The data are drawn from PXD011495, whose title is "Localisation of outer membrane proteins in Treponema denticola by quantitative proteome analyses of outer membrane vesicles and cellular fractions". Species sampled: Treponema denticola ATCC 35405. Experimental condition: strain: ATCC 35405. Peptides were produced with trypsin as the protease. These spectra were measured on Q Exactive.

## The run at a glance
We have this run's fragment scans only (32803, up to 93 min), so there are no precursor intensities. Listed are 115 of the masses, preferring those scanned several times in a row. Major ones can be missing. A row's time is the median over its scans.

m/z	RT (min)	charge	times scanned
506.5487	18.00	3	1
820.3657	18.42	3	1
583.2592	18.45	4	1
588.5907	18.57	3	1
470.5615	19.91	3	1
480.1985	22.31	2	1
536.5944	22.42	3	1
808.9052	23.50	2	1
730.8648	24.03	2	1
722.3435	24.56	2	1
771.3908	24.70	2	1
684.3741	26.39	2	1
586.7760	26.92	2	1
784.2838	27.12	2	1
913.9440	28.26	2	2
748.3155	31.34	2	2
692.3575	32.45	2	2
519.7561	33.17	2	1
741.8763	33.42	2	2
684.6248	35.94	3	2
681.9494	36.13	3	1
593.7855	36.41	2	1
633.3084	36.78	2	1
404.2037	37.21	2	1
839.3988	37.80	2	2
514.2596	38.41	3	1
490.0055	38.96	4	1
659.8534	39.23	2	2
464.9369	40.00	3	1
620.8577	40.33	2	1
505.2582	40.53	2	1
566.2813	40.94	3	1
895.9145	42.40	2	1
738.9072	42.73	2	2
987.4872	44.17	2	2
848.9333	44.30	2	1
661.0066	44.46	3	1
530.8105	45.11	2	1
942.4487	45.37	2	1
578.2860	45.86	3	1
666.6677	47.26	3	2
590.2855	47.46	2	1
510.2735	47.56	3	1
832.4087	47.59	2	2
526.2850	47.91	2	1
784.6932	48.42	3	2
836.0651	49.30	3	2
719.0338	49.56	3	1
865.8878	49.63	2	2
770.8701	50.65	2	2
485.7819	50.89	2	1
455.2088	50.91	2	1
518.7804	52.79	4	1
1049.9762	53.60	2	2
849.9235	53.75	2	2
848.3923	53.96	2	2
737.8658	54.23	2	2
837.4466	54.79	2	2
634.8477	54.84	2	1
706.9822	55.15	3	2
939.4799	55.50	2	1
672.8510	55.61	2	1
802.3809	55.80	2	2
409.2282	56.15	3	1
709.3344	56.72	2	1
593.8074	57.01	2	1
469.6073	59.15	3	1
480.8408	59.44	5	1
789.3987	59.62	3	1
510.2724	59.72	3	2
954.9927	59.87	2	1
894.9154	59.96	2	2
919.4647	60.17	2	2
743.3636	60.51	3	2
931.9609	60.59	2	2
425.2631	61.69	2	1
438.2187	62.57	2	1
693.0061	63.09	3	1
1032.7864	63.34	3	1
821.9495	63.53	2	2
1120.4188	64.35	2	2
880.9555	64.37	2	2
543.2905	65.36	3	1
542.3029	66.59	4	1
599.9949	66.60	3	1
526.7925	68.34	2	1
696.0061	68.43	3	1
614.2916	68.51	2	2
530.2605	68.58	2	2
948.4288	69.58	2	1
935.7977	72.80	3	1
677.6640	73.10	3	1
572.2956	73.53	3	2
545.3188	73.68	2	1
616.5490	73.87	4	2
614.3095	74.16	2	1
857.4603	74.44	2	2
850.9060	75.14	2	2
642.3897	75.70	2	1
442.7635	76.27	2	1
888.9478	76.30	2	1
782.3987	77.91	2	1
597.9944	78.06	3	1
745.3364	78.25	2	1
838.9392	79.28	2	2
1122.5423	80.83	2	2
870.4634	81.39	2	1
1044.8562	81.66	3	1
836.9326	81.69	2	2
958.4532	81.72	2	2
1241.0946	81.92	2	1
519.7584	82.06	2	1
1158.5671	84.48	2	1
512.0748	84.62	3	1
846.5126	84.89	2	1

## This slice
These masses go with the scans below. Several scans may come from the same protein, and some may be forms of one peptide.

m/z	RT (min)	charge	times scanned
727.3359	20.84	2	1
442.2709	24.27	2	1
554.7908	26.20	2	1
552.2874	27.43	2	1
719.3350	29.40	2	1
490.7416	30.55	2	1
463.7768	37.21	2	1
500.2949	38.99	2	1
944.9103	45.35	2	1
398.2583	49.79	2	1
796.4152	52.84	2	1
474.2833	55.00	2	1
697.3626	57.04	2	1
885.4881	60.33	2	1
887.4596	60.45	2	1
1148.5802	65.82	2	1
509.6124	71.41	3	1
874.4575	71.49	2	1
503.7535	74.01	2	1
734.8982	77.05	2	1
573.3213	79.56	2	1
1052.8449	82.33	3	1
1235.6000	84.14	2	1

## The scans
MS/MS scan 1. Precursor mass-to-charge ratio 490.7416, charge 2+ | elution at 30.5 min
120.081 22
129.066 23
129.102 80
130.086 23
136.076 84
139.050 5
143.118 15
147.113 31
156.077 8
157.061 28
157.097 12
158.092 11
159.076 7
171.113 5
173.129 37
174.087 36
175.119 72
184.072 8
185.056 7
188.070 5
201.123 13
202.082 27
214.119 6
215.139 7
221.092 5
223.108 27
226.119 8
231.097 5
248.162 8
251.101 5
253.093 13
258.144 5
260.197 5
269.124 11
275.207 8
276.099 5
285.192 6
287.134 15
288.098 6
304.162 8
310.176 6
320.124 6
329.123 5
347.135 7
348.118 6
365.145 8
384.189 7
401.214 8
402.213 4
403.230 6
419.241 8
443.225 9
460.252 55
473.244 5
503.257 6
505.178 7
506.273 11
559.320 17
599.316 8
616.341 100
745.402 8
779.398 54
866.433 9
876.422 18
Assigned peaks: int GV-CO (129.102), Imm-Y (136.076), int GV (157.097), y1-NH3 (158.092), a2 (174.087), y1 (175.119), b2-H2O (184.072), b2-NH3 (185.056), b2 (202.082), int GVG (214.119), int YG (221.092), int SY-CO (223.108), int SY (251.101), y2-NH3 (287.134), y2 (304.162), b3-H2O (347.135), b3-NH3 (348.118), b3 (365.145), y3 (403.230), y4-NH3 (443.225), y4 (460.252), y5 (559.320), y6-NH3 (599.316), y6 (616.341), y7 (779.398), y8 (866.433)
Candidate sequences:
  NSYGVGVER [firm]

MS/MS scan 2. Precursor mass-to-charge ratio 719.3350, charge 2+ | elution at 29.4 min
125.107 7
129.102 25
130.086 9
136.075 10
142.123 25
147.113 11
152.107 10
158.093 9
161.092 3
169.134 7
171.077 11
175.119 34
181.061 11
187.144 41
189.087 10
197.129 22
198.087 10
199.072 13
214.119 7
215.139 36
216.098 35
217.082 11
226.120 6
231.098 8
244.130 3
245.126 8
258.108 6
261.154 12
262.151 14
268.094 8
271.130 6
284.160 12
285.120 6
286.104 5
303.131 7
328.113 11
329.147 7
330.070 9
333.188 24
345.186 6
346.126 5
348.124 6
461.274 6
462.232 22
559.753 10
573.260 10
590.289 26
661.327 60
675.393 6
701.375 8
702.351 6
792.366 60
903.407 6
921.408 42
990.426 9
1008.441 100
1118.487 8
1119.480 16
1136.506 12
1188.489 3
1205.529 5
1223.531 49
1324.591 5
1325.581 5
Assigned peaks: y1-NH3 (158.093), int TS-CO (161.092), int TS-H2O (171.077), y1 (175.119), a2 (187.144), int TS (189.087), b2-H2O (197.129), int SQ-H2O (198.087), int SE-H2O (199.072), b2 (215.139), int SQ (216.098), int SE (217.082), y2-NH3 (245.126), int QE (258.108), y2 (262.151), b3-H2O (284.160), int SQS-H2O (285.120), int SQS (303.131), int AQE (329.147), y3 (333.188), int SEM (348.124), y4 (462.232), y10-H2O²⁺ (559.753), y5-NH3 (573.260), y5 (590.289), y6 (661.327), y7 (792.366), y8-H2O (903.407), y8 (921.408), y9-H2O (990.426), y9 (1008.441), y10-H2O (1118.487), y10-NH3 (1119.480), y10 (1136.506), y11-H2O (1205.529), y11 (1223.531), y12 (1324.591)
Candidate sequences:
  LTSQSEMAQEASR [firm]

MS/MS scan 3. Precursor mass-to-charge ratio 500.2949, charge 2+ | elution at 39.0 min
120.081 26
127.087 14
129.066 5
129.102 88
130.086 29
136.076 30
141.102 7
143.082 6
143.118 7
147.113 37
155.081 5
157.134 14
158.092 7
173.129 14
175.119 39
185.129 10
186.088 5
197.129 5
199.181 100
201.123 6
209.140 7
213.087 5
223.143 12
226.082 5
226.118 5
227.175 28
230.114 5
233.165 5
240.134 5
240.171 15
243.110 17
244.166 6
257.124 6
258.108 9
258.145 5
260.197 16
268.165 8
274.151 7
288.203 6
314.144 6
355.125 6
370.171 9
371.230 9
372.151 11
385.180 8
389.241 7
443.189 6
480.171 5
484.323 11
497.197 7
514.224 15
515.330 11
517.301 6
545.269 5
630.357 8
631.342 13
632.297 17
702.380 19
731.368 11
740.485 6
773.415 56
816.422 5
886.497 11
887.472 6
Assigned peaks: y1-H2O (129.102), y1-NH3 (130.086), y1 (147.113), a2 (199.181), b2 (227.175), int AAN (257.124), y2 (260.197), int ANQ (314.144), y3-H2O (371.230), int NQE (372.151), y3 (389.241), int ANQE (443.189), y4 (517.301), y5 (631.342), y6 (702.380), y7 (773.415), y8 (886.497)
Candidate sequences:
  LLAANQELK [firm]

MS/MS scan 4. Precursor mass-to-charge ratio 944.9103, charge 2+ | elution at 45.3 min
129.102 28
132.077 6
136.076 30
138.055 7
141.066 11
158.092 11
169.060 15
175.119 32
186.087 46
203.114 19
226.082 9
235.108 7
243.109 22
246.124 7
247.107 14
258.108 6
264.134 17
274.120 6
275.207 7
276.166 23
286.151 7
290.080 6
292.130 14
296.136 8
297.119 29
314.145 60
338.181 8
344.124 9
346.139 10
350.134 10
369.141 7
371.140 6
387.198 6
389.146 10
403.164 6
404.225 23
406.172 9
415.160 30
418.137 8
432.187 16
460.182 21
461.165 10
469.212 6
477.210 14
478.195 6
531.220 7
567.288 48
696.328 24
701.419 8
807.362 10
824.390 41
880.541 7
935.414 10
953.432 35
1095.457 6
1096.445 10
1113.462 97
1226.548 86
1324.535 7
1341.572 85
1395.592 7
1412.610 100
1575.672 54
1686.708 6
Assigned peaks: Imm-Y (136.076), a2 (158.092), b2-NH3 (169.060), y1 (175.119), b2 (186.087), int YA (235.108), int NQ (243.109), int EQ (258.108), int QY-CO (264.134), int LC(+57.02) (274.120), y2 (276.166), a3 (286.151), int C(+57.02)E (290.080), int QY (292.130), b3-H2O (296.136), b3-NH3 (297.119), b3 (314.145), int YAD (350.134), y3-NH3 (387.198), int DLC(+57.02) (389.146), int LC(+57.02)E (403.164), y3 (404.225), int NQY (406.172), int C(+57.02)EQ (418.137), b4-NH3 (460.182), b4 (477.210), int QYAD (478.195), b5-NH3 (531.220), y4 (567.288), y5 (696.328), y6-NH3 (807.362), y6 (824.390), y7-H2O (935.414), y7 (953.432), y8-H2O (1095.457), y8-NH3 (1096.445), y8 (1113.462), y9 (1226.548), y10-NH3 (1324.535), y10 (1341.572), y11-NH3 (1395.592), y11 (1412.610), y12 (1575.672), y13-NH3 (1686.708)
Candidate sequences:
  ANQYADLC(+57.02)EQEYQTR [firm]

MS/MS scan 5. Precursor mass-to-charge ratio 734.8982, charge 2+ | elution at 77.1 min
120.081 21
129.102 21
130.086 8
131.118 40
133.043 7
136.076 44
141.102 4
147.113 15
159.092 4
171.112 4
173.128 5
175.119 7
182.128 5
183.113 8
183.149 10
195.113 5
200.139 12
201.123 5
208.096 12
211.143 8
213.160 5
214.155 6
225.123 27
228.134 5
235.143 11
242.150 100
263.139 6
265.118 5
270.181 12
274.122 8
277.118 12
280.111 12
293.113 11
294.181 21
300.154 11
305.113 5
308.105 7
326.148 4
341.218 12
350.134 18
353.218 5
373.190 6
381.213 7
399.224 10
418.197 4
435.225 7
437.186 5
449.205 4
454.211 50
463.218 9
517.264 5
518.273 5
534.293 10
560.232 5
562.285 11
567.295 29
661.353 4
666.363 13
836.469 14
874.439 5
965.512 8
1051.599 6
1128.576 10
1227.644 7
Assigned peaks: Imm-F (120.081), y1-H2O (129.102), y1-NH3 (130.086), Imm-C(cam) (133.043), Imm-Y (136.076), y1 (147.113), int GL (171.112), int QV-CO (200.139), int LV (213.160), a2 (214.155), b2-NH3 (225.123), int QV (228.134), int VY-CO (235.143), b2 (242.150), int VY (263.139), int YE-CO (265.118), int GLV (270.181), int IC(+57.02) (274.122), int C(+57.02)F-CO (280.111), int YE (293.113), y2 (294.181), int EGL (300.154), int C(+57.02)F (308.105), b3 (341.218), int YEG (350.134), int VIC(+57.02) (373.190), int EGLV (399.224), y3-NH3 (437.186), int VYEG (449.205), y3 (454.211), int YEGL (463.218), y4 (567.295), y5 (666.363), y7 (836.469), y8 (965.512), y9 (1128.576), y10 (1227.644)
Candidate sequences:
  IQVYEGLVIC(+57.02)FK [firm]

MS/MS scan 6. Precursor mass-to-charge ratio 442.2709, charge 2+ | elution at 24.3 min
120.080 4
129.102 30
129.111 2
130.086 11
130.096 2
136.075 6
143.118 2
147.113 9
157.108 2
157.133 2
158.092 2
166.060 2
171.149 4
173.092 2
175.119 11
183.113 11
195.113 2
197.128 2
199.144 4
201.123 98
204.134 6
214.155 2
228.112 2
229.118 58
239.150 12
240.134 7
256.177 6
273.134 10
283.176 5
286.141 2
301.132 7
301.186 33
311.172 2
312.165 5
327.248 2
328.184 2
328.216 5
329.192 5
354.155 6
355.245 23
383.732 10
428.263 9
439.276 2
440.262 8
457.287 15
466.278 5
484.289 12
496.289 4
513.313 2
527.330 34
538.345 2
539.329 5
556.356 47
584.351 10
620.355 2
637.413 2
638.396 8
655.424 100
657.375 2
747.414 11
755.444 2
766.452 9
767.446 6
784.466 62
Assigned peaks: y1-H2O (129.102), y1-NH3 (130.086), y1 (147.113), int VV-CO (171.149), int VV (199.144), a2 (201.123), y2 (204.134), b2 (229.118), int VR (256.177), b5-H2O²⁺ (283.176), y3 (301.186), b3 (328.184), y6²⁺ (328.216), int VVR (355.245), y7-H2O²⁺ (383.732), y4-H2O (439.276), y4-NH3 (440.262), y4 (457.287), int EVVR (484.289), y5-NH3 (539.329), y5 (556.356), y6-NH3 (638.396), y6 (655.424), y7-H2O (766.452), y7-NH3 (767.446), y7 (784.466)
Candidate sequences:
  VEVVRPGK [firm]

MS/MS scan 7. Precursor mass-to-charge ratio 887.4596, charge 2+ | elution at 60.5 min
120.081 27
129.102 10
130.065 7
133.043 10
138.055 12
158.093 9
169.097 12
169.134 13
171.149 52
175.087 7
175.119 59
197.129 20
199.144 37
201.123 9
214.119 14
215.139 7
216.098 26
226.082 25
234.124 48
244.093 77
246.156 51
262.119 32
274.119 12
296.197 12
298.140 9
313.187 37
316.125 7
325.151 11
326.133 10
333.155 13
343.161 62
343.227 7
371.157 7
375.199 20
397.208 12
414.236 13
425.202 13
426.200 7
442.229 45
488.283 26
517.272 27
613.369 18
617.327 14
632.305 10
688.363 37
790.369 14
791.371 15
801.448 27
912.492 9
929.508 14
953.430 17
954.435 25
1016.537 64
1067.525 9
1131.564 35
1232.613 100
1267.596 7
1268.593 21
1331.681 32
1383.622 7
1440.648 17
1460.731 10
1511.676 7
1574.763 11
Assigned peaks: y1-NH3 (158.093), a2 (171.149), y1 (175.119), b2 (199.144), int VT (201.123), int VN (214.119), int SQ (216.098), int NE-H2O (226.082), int NE (244.093), y2 (246.156), b3 (313.187), int VNE-H2O (325.151), int VNE (343.161), y3 (375.199), a4 (414.236), b4-NH3 (425.202), b4 (442.229), y4 (488.283), y5 (617.327), y6 (688.363), y7 (801.448), y8 (929.508), y9 (1016.537), y10 (1131.564), y11 (1232.613), b12-NH3 (1268.593), y12 (1331.681), y13 (1460.731), y14 (1574.763)
Candidate sequences:
  VVNEVTDSQLAEIEAR selected as M+1 [firm]

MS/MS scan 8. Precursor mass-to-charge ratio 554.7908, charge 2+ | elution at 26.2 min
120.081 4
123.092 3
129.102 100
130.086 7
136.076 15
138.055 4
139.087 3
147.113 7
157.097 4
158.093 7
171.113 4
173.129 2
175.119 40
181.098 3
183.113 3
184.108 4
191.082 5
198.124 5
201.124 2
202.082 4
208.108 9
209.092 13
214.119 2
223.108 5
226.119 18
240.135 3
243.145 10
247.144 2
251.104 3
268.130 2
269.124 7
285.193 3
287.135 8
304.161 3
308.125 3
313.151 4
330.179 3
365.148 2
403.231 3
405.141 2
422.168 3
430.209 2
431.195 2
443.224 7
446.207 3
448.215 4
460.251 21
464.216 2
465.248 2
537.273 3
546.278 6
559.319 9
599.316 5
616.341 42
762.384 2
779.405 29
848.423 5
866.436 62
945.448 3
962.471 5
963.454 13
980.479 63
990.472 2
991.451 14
Compared with scan 1, this peptide measures about 128.10 Da heavier. Recurring here: that scan's y1, y2, y3, y4, y5, y6, y7 and y8. Moved by the same mass: that scan's b2 to 330.179 (b3 here).
Assigned peaks: int GV-CO (129.102), Imm-Y (136.076), int GV (157.097), y1-NH3 (158.093), y1 (175.119), int NS (202.082), int GVG (214.119), int SY-CO (223.108), b2-NH3 (226.119), b2 (243.145), int SY (251.104), y2-NH3 (287.135), y2 (304.161), int SYG (308.125), b3-NH3 (313.151), b3 (330.179), int NSY (365.148), y3 (403.231), int NSYG (422.168), y4-NH3 (443.224), y4 (460.251), p-NH3²⁺ (546.278), y5 (559.319), y6-NH3 (599.316), y6 (616.341), y7-NH3 (762.384), y7 (779.405), y8-H2O (848.423), y8 (866.436), y9-H2O (962.471), y9-NH3 (963.454), y9 (980.479)
Candidate sequences:
  KNSYGVGVER [firm]

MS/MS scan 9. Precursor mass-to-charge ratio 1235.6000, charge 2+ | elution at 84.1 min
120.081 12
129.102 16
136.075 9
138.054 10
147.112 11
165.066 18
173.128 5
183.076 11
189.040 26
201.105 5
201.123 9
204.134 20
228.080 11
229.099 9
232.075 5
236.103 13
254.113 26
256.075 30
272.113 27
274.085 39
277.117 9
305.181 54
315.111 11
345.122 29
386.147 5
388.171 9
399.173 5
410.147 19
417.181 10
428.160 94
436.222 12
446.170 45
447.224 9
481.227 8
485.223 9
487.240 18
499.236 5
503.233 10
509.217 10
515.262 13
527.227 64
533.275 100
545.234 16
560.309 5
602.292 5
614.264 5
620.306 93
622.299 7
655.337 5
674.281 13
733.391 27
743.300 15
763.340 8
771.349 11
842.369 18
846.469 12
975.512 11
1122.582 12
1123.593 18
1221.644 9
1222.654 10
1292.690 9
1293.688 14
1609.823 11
Assigned peaks: no assignments
Candidate sequences: none found

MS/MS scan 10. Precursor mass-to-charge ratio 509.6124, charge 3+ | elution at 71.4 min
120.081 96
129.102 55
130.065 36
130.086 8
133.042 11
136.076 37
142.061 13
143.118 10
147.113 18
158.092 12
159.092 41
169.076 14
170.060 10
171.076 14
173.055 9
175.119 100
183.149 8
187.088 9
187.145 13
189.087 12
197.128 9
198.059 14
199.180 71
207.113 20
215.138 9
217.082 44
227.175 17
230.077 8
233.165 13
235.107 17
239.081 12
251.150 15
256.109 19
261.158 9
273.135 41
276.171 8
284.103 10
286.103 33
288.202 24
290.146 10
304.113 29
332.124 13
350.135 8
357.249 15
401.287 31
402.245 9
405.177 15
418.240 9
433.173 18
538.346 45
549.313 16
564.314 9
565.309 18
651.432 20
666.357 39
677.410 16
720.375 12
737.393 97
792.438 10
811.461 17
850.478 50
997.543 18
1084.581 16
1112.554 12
Assigned peaks: Imm-F (120.081), y1-NH3 (158.092), y1 (175.119), a2 (199.180), b2 (227.175), int TDS-H2O (286.103), y2 (290.146), int TDS (304.113), int DSF-H2O (332.124), int DSF (350.135), y3 (418.240), y4 (565.309), y5 (666.357), y6 (737.393), y7 (850.478), y8 (997.543), y9 (1084.581)
Candidate sequences:
  ILTDSFIATFKDR [firm]
Apparently also in the isolation window: NWLGDEC(+57.02)LHLIR (3+, m/z 509.26): y2 (288.202), y3 (401.287), y4 (538.346), y5 (651.432), y6 (811.461), y9 (1112.554)

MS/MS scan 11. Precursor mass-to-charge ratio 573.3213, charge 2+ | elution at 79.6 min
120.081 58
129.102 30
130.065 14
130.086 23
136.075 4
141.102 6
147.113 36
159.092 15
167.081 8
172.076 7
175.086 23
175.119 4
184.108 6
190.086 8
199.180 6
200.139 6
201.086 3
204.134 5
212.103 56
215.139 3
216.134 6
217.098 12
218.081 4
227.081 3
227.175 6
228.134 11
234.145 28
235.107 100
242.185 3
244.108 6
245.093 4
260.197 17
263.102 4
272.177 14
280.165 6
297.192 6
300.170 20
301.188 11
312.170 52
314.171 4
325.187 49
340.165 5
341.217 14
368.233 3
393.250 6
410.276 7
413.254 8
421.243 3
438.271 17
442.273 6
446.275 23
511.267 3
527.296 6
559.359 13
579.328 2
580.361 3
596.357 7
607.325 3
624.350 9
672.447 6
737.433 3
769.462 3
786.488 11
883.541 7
Assigned peaks: Imm-F (120.081), y1-H2O (129.102), y1-NH3 (130.086), y1 (147.113), Imm-W (159.092), a2 (235.107), y2-H2O (242.185), b2-H2O (245.093), y2 (260.197), b2 (263.102), int PNI (325.187), int NIL (341.217), int ILW (413.254), int PNIL (438.271), y7²⁺ (442.273), y3 (446.275), int NILW (527.296), y4 (559.359), int PNILW (624.350), y5 (672.447), int PNILWI (737.433), y6-NH3 (769.462), y6 (786.488), y7 (883.541)
Candidate sequences:
  DFPNILWIK [firm]

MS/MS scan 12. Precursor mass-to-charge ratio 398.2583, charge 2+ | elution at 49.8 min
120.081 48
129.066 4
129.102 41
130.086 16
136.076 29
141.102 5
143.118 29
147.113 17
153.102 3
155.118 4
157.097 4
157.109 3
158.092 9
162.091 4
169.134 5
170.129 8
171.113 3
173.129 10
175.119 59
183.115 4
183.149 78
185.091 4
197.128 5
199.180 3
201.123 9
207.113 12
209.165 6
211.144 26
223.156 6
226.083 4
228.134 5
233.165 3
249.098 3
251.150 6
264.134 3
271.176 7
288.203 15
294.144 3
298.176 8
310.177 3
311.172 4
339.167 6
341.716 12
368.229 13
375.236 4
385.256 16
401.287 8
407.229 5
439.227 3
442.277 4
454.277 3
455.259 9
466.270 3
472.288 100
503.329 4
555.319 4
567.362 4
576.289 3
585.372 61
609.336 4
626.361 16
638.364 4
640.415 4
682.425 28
Assigned peaks: int SP-CO (157.097), y1-H2O (157.109), y1-NH3 (158.092), int IS-CO (173.129), y1 (175.119), int IS-H2O (183.115), a2 (183.149), int SP (185.091), int IS (201.123), b2 (211.144), y4-NH3²⁺ (228.134), y2-NH3 (271.176), y2 (288.203), int PIS (298.176), y6²⁺ (341.716), y3-NH3 (368.229), y3 (385.256), y4-H2O (454.277), y4-NH3 (455.259), y4 (472.288), y5-H2O (567.362), y5 (585.372), y6 (682.425)
Candidate sequences:
  IPISPLR [good]

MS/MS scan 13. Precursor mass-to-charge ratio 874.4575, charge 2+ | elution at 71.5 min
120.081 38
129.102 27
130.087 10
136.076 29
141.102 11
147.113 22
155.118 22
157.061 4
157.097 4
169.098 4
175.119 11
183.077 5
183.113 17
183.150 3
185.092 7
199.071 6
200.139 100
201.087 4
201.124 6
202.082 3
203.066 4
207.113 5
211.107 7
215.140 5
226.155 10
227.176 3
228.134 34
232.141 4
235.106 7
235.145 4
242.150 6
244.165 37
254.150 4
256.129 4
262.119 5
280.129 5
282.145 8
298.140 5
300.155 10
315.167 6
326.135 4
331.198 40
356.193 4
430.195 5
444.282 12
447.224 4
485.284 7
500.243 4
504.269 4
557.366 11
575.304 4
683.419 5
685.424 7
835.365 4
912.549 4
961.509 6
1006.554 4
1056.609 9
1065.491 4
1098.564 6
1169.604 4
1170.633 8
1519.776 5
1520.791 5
Assigned peaks: Imm-F (120.081), y1-H2O (129.102), y1-NH3 (130.087), y1 (147.113), int SP-CO (157.097), int IS-H2O (183.113), int SP (185.092), a2 (200.139), int IS (201.124), int SN (202.082), int SD (203.066), b2-NH3 (211.107), y2-H2O (226.155), int II (227.176), b2 (228.134), int LQ (242.150), y2 (244.165), int FN (262.119), b3-NH3 (298.140), b3 (315.167), y3 (331.198), int NLQ (356.193), b4 (430.195), y4 (444.282), y5 (557.366), y6 (685.424), b8 (835.365), y8 (912.549), y10 (1056.609), y14 (1519.776), y14 M+1 (1520.791)
Candidate sequences:
  NISDFNGSNLQIISPK selected as M+1 [firm]

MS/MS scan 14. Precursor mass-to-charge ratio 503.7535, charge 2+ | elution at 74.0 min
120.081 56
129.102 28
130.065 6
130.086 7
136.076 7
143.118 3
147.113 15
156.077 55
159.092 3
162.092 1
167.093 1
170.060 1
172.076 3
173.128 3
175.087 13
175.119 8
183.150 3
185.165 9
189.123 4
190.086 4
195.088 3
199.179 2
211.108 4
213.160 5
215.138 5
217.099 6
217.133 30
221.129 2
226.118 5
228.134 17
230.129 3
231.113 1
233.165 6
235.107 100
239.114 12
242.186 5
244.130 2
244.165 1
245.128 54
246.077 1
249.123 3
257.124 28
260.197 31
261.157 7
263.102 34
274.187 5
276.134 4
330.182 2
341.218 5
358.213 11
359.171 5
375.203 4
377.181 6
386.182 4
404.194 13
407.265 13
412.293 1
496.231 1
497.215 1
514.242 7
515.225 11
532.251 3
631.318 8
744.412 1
Assigned peaks: Imm-F (120.081), y1 (156.077), int IV-CO (185.165), int IV (213.160), int FT-CO (221.129), int VQ (228.134), int FT-H2O (231.113), a2 (235.107), y2-H2O (239.114), int FT (249.123), y2 (257.124), b2 (263.102), int QF (276.134), int IVQ (341.218), int QFT-H2O (359.171), int VQF (375.203), int QFT (377.181), y3-H2O (386.182), y3 (404.194), y4-H2O (514.242), y4-NH3 (515.225), y4 (532.251), y5 (631.318)
Candidate sequences:
  DFIVQFTH [firm]

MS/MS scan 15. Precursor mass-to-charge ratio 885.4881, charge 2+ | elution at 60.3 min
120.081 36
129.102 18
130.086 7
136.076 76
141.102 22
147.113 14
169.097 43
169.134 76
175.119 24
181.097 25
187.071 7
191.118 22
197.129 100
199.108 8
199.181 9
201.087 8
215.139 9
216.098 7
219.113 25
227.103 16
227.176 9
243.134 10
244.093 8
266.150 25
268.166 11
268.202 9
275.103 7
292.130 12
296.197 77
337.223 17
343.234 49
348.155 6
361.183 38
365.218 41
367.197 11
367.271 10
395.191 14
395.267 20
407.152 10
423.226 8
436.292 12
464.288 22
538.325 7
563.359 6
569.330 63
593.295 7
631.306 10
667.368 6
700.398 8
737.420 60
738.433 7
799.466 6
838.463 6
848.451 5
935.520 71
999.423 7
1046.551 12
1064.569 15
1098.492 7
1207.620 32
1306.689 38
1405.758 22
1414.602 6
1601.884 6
Assigned peaks: no assignments
Candidate sequences: no confident match

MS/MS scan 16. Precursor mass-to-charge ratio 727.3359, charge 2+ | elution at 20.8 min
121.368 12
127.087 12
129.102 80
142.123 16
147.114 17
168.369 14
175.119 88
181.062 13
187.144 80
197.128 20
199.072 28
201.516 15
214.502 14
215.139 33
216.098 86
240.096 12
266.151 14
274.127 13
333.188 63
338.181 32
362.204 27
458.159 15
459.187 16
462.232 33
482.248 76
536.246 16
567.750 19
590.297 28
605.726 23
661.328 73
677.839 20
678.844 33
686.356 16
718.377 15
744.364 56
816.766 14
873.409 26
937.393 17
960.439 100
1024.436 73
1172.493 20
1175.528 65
Against scan 2, the neutral mass is about 16.00 Da heavier. Shared peaks include scan 2's b2, y1, y3, y4 and y6. Shifted by that mass: that scan's y9 to 1024.436.
Assigned peaks: y1 (175.119), a2 (187.144), b2-H2O (197.128), b2 (215.139), y3 (333.188), y4 (462.232), y10-H2O²⁺ (567.750), y6 (661.328), y7-CH4SO (744.364), y8-CH4SO (873.409), y9-CH4SO (960.439), y9 (1024.436), y11-CH4SO (1175.528)
Candidate sequences:
  LTSQSEM(+15.99)AQEASR [firm]

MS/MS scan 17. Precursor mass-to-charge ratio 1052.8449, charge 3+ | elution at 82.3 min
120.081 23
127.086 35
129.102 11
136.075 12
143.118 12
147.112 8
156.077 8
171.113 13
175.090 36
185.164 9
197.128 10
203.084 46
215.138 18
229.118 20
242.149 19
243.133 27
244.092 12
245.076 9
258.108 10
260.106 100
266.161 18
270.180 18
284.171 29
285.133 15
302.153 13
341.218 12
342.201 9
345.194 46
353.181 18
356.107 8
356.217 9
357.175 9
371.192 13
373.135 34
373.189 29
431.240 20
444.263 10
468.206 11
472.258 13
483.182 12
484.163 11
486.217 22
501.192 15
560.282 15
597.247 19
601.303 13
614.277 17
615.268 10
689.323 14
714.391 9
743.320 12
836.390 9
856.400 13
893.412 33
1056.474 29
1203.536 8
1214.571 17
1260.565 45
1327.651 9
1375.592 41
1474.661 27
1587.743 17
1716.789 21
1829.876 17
Assigned peaks: Imm-F (120.081), y1-H2O (129.102), Imm-Y (136.075), int GL-CO (143.118), y1 (147.112), int GL (171.113), a2 (175.090), b2 (203.084), int EI-CO (215.138), int VE (229.118), int IQ (242.149), int EI (243.133), int QD (244.092), int DE (245.076), int EQ (258.108), b3 (260.106), y2-H2O (266.161), int GLV (270.180), y2 (284.171), int FH (285.133), int MGL (302.153), int LVE (342.201), a4 (345.194), int EIQ-H2O (353.181), int IIE (356.217), int IQD (357.175), int EIQ (371.192), int QDE (373.135), b4 (373.189), y3 (431.240), a5 (444.263), b5 (472.258), int EIQD (486.217), int QDEQ (501.192), y4 (560.282), b6 (601.303), y5 (689.323), y6 (836.390), y7 (893.412), y8 (1056.474), y9 (1203.536), b11 (1214.571), y10 (1260.565), b12 (1327.651), y11 (1375.592), y12 (1474.661), y13 (1587.743), y14 (1716.789), y15 (1829.876)
Candidate sequences:
  AMGLVEIQDEQIIELVDGFYGFEEFHK [firm]

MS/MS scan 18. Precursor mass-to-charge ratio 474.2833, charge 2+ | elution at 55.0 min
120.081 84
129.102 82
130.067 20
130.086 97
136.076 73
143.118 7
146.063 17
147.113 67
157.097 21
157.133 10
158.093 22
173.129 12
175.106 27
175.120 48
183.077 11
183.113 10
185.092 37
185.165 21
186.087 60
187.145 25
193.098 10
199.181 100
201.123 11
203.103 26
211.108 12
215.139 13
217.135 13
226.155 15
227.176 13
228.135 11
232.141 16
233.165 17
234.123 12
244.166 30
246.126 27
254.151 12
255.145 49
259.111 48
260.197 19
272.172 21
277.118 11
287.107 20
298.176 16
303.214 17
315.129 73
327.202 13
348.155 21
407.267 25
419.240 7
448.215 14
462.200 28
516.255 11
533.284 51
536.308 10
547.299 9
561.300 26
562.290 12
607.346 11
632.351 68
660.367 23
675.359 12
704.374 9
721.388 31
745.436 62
Assigned peaks: Imm-F (120.081), y1-H2O (129.102), y1-NH3 (130.086), y1 (147.113), a2 (199.181), b2 (227.176), y2 (260.197), int NAE (315.129), int AEF (348.155), y3 (407.267), int NAEF (462.200), y4 (536.308), y5 (607.346), y6 (721.388)
Candidate sequences:
  IINAEFIK [good]

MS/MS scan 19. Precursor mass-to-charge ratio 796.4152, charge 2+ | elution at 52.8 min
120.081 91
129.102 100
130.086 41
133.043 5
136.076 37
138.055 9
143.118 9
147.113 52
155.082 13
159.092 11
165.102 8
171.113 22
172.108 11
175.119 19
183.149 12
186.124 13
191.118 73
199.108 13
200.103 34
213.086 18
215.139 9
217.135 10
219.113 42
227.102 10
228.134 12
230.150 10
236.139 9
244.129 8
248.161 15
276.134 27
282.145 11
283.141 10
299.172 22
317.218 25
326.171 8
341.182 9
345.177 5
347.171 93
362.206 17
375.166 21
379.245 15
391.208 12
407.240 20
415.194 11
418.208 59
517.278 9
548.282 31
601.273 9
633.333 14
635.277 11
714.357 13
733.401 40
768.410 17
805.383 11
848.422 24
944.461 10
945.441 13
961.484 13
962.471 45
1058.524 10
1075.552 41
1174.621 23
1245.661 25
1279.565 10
Assigned peaks: Imm-F (120.081), y1-H2O (129.102), y1-NH3 (130.086), int AV-CO (143.118), y1 (147.113), Imm-W (159.092), int AV (171.113), int QA-CO (172.108), int GK (186.124), a2 (191.118), int QA (200.103), b2 (219.113), int LN (228.134), y2-H2O (230.150), y2 (248.161), int FQ (276.134), int QAV (299.172), y3-NH3 (345.177), b3 (347.171), y3 (362.206), int NDGK (415.194), b4 (418.208), b5 (517.278), y4 (548.282), b13-H2O²⁺ (714.357), y6 (733.401), y7 (848.422), y8-H2O (944.461), y8-NH3 (945.441), y8 (962.471), y9-NH3 (1058.524), y9 (1075.552), y10 (1174.621), y11 (1245.661)
Candidate sequences:
  AFQAVLNDGKWNTK [firm]

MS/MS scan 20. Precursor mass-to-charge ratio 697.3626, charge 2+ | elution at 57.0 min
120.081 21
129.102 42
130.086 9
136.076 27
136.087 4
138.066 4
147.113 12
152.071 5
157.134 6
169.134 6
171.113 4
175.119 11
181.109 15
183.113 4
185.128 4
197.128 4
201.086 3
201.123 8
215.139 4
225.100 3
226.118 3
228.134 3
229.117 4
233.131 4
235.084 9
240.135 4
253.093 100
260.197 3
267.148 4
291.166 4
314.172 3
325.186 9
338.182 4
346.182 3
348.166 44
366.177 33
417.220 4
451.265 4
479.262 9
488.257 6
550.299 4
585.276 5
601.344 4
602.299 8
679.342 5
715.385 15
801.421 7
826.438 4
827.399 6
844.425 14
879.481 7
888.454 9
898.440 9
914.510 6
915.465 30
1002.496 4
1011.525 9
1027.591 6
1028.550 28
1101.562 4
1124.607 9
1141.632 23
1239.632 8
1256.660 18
Assigned peaks: int LA-CO (157.134), int LA (185.128), int AE (201.086), int DI-CO (201.123), a2 (225.100), int LN (228.134), int DI (229.117), b2-H2O (235.084), b2 (253.093), int LAE (314.172), a3 (338.182), y3 (346.182), b3-H2O (348.166), b3 (366.177), y4 (417.220), a4 (451.265), b4 (479.262), y5 (488.257), b5 (550.299), y6-NH3 (585.276), y6 (602.299), b6 (679.342), y7 (715.385), y8-NH3 (827.399), y8 (844.425), b8-H2O (888.454), y9-NH3 (898.440), y9 (915.465), y10-NH3 (1011.525), y10 (1028.550), y11-NH3 (1124.607), y11 (1141.632), y12-NH3 (1239.632), y12 (1256.660)
Candidate sequences:
  HDILAELNAAGRN [firm]

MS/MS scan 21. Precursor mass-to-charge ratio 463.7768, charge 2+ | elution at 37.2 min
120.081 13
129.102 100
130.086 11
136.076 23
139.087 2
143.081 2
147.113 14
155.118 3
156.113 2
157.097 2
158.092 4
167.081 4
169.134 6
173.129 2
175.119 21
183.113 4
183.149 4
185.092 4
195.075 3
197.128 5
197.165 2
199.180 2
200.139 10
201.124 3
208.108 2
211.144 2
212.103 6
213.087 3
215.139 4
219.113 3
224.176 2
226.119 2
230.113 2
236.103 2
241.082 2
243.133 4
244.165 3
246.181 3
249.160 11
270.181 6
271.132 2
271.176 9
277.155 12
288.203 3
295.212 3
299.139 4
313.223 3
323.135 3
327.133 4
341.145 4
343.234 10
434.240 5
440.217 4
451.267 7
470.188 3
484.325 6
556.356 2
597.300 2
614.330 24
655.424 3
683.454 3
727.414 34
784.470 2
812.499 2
Assigned peaks: Imm-Y (136.076), y1-NH3 (158.092), y1 (175.119), b2-NH3 (183.113), b2 (200.139), y2-NH3 (271.176), y2 (288.203), b3-H2O (295.212), b3 (313.223), y3-NH3 (434.240), int LYY (440.217), y3 (451.267), y4-NH3 (597.300), y4 (614.330), y5 (727.414)
Candidate sequences:
  AKLYYIR [firm]

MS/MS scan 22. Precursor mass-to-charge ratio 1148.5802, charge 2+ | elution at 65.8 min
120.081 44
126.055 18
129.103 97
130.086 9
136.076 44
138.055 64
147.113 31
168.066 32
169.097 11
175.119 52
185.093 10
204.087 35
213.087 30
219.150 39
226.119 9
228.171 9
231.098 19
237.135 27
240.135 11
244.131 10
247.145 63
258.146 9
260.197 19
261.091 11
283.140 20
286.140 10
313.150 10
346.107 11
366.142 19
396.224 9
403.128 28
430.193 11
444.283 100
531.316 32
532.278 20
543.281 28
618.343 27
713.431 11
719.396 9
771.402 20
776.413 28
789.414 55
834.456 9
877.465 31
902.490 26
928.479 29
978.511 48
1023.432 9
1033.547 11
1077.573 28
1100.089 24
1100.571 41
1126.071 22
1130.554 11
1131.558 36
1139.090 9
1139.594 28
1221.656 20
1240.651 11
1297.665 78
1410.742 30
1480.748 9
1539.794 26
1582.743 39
Assigned peaks: no assignments
Candidate sequences: unidentified

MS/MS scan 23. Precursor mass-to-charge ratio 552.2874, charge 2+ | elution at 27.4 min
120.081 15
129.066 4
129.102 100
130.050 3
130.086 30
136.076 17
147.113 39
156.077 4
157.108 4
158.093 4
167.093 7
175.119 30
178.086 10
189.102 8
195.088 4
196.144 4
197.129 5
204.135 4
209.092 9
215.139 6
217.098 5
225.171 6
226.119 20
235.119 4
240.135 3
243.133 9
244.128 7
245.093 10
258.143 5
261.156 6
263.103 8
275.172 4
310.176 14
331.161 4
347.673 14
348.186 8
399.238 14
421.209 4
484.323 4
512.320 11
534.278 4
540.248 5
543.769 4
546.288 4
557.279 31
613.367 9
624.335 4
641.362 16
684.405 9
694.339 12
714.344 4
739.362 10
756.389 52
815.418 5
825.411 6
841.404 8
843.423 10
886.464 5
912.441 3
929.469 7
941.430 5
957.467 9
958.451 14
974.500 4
Assigned peaks: y1-H2O (129.102), y1-NH3 (130.086), y1 (147.113), y2-NH3 (244.128), y2 (261.156), y3-NH3 (331.161), y3 (348.186), b3 (399.238), a4 (484.323), b4 (512.320), p-NH3²⁺ (543.769), a5 (613.367), b5-NH3 (624.335), b5 (641.362), b6-NH3 (739.362), b6 (756.389), b7-H2O (825.411), b7 (843.423), y8-H2O (929.469), b8 (957.467)
Candidate sequences:
  RLELEDSNK [firm]

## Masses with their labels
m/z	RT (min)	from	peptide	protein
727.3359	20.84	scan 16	LTSQSEM(+15.99)AQEASR	sbcD
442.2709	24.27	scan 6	VEVVRPGK	rplS
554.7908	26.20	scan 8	KNSYGVGVER	rplS
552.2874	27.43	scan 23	RLELEDSNK	Uncharacterized protein (Q73LI7)
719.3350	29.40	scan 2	LTSQSEMAQEASR	sbcD
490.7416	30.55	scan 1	NSYGVGVER	rplS
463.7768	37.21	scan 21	AKLYYIR	rplS
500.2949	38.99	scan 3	LLAANQELK	Uncharacterized protein (Q73LI7)
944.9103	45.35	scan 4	ANQYADLC(+57.02)EQEYQTR	Uncharacterized protein (Q73LI7)
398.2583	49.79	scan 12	IPISPLR	sbcD
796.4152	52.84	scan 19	AFQAVLNDGKWNTK	fliW
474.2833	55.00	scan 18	IINAEFIK	engB
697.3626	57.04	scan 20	HDILAELNAAGRN	fliW
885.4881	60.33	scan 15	not assigned	-
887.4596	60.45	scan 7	VVNEVTDSQLAEIEAR selected as M+1	Uncharacterized protein (Q73LI7)
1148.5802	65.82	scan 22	not assigned	-
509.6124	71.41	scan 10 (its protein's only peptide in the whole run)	ILTDSFIATFKDR	purN (rests on one peptide)
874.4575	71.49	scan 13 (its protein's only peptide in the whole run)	NISDFNGSNLQIISPK selected as M+1	PIN domain protein (Q73PU8) (rests on one peptide)
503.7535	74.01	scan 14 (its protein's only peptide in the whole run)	DFIVQFTH	PIN domain protein (Q73PU8) (rests on one peptide)
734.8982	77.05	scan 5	IQVYEGLVIC(+57.02)FK	rplS
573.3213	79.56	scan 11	DFPNILWIK	Uncharacterized protein (Q73LI7)
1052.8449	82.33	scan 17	AMGLVEIQDEQIIELVDGFYGFEEFHK	fliW
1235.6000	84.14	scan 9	not assigned	-

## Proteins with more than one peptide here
- Scans 1, 5, 6, 8 and 21: 5 peptides of Large ribosomal subunit protein bL19 (rplS, Q73PB4). These scans cover residues 40-51, 63-72, 84-91 and 95-101 of its 119 residues.
- Scans 2, 12 and 16: 2 peptides of Nuclease SbcCD subunit D (sbcD, Q73RC0). These scans cover residues 148-160 and 264-270 of its 383 residues.
- Scans 3, 4, 7, 11 and 23: 5 peptides of Uncharacterized protein (TDE_1875, Q73LI7). These scans cover residues 72-87, 93-101, 208-216, 261-275 and 336-344 of its 366 residues.
- Scans 13 and 14: 2 peptides of PIN domain protein (TDE_0698, Q73PU8). These scans cover residues 114-137 of its 137 residues.
- Scans 17, 19 and 20: 3 peptides of Flagellar assembly factor FliW (fliW, Q73K68). These scans cover residues 7-33 and 121-147 of its 147 residues.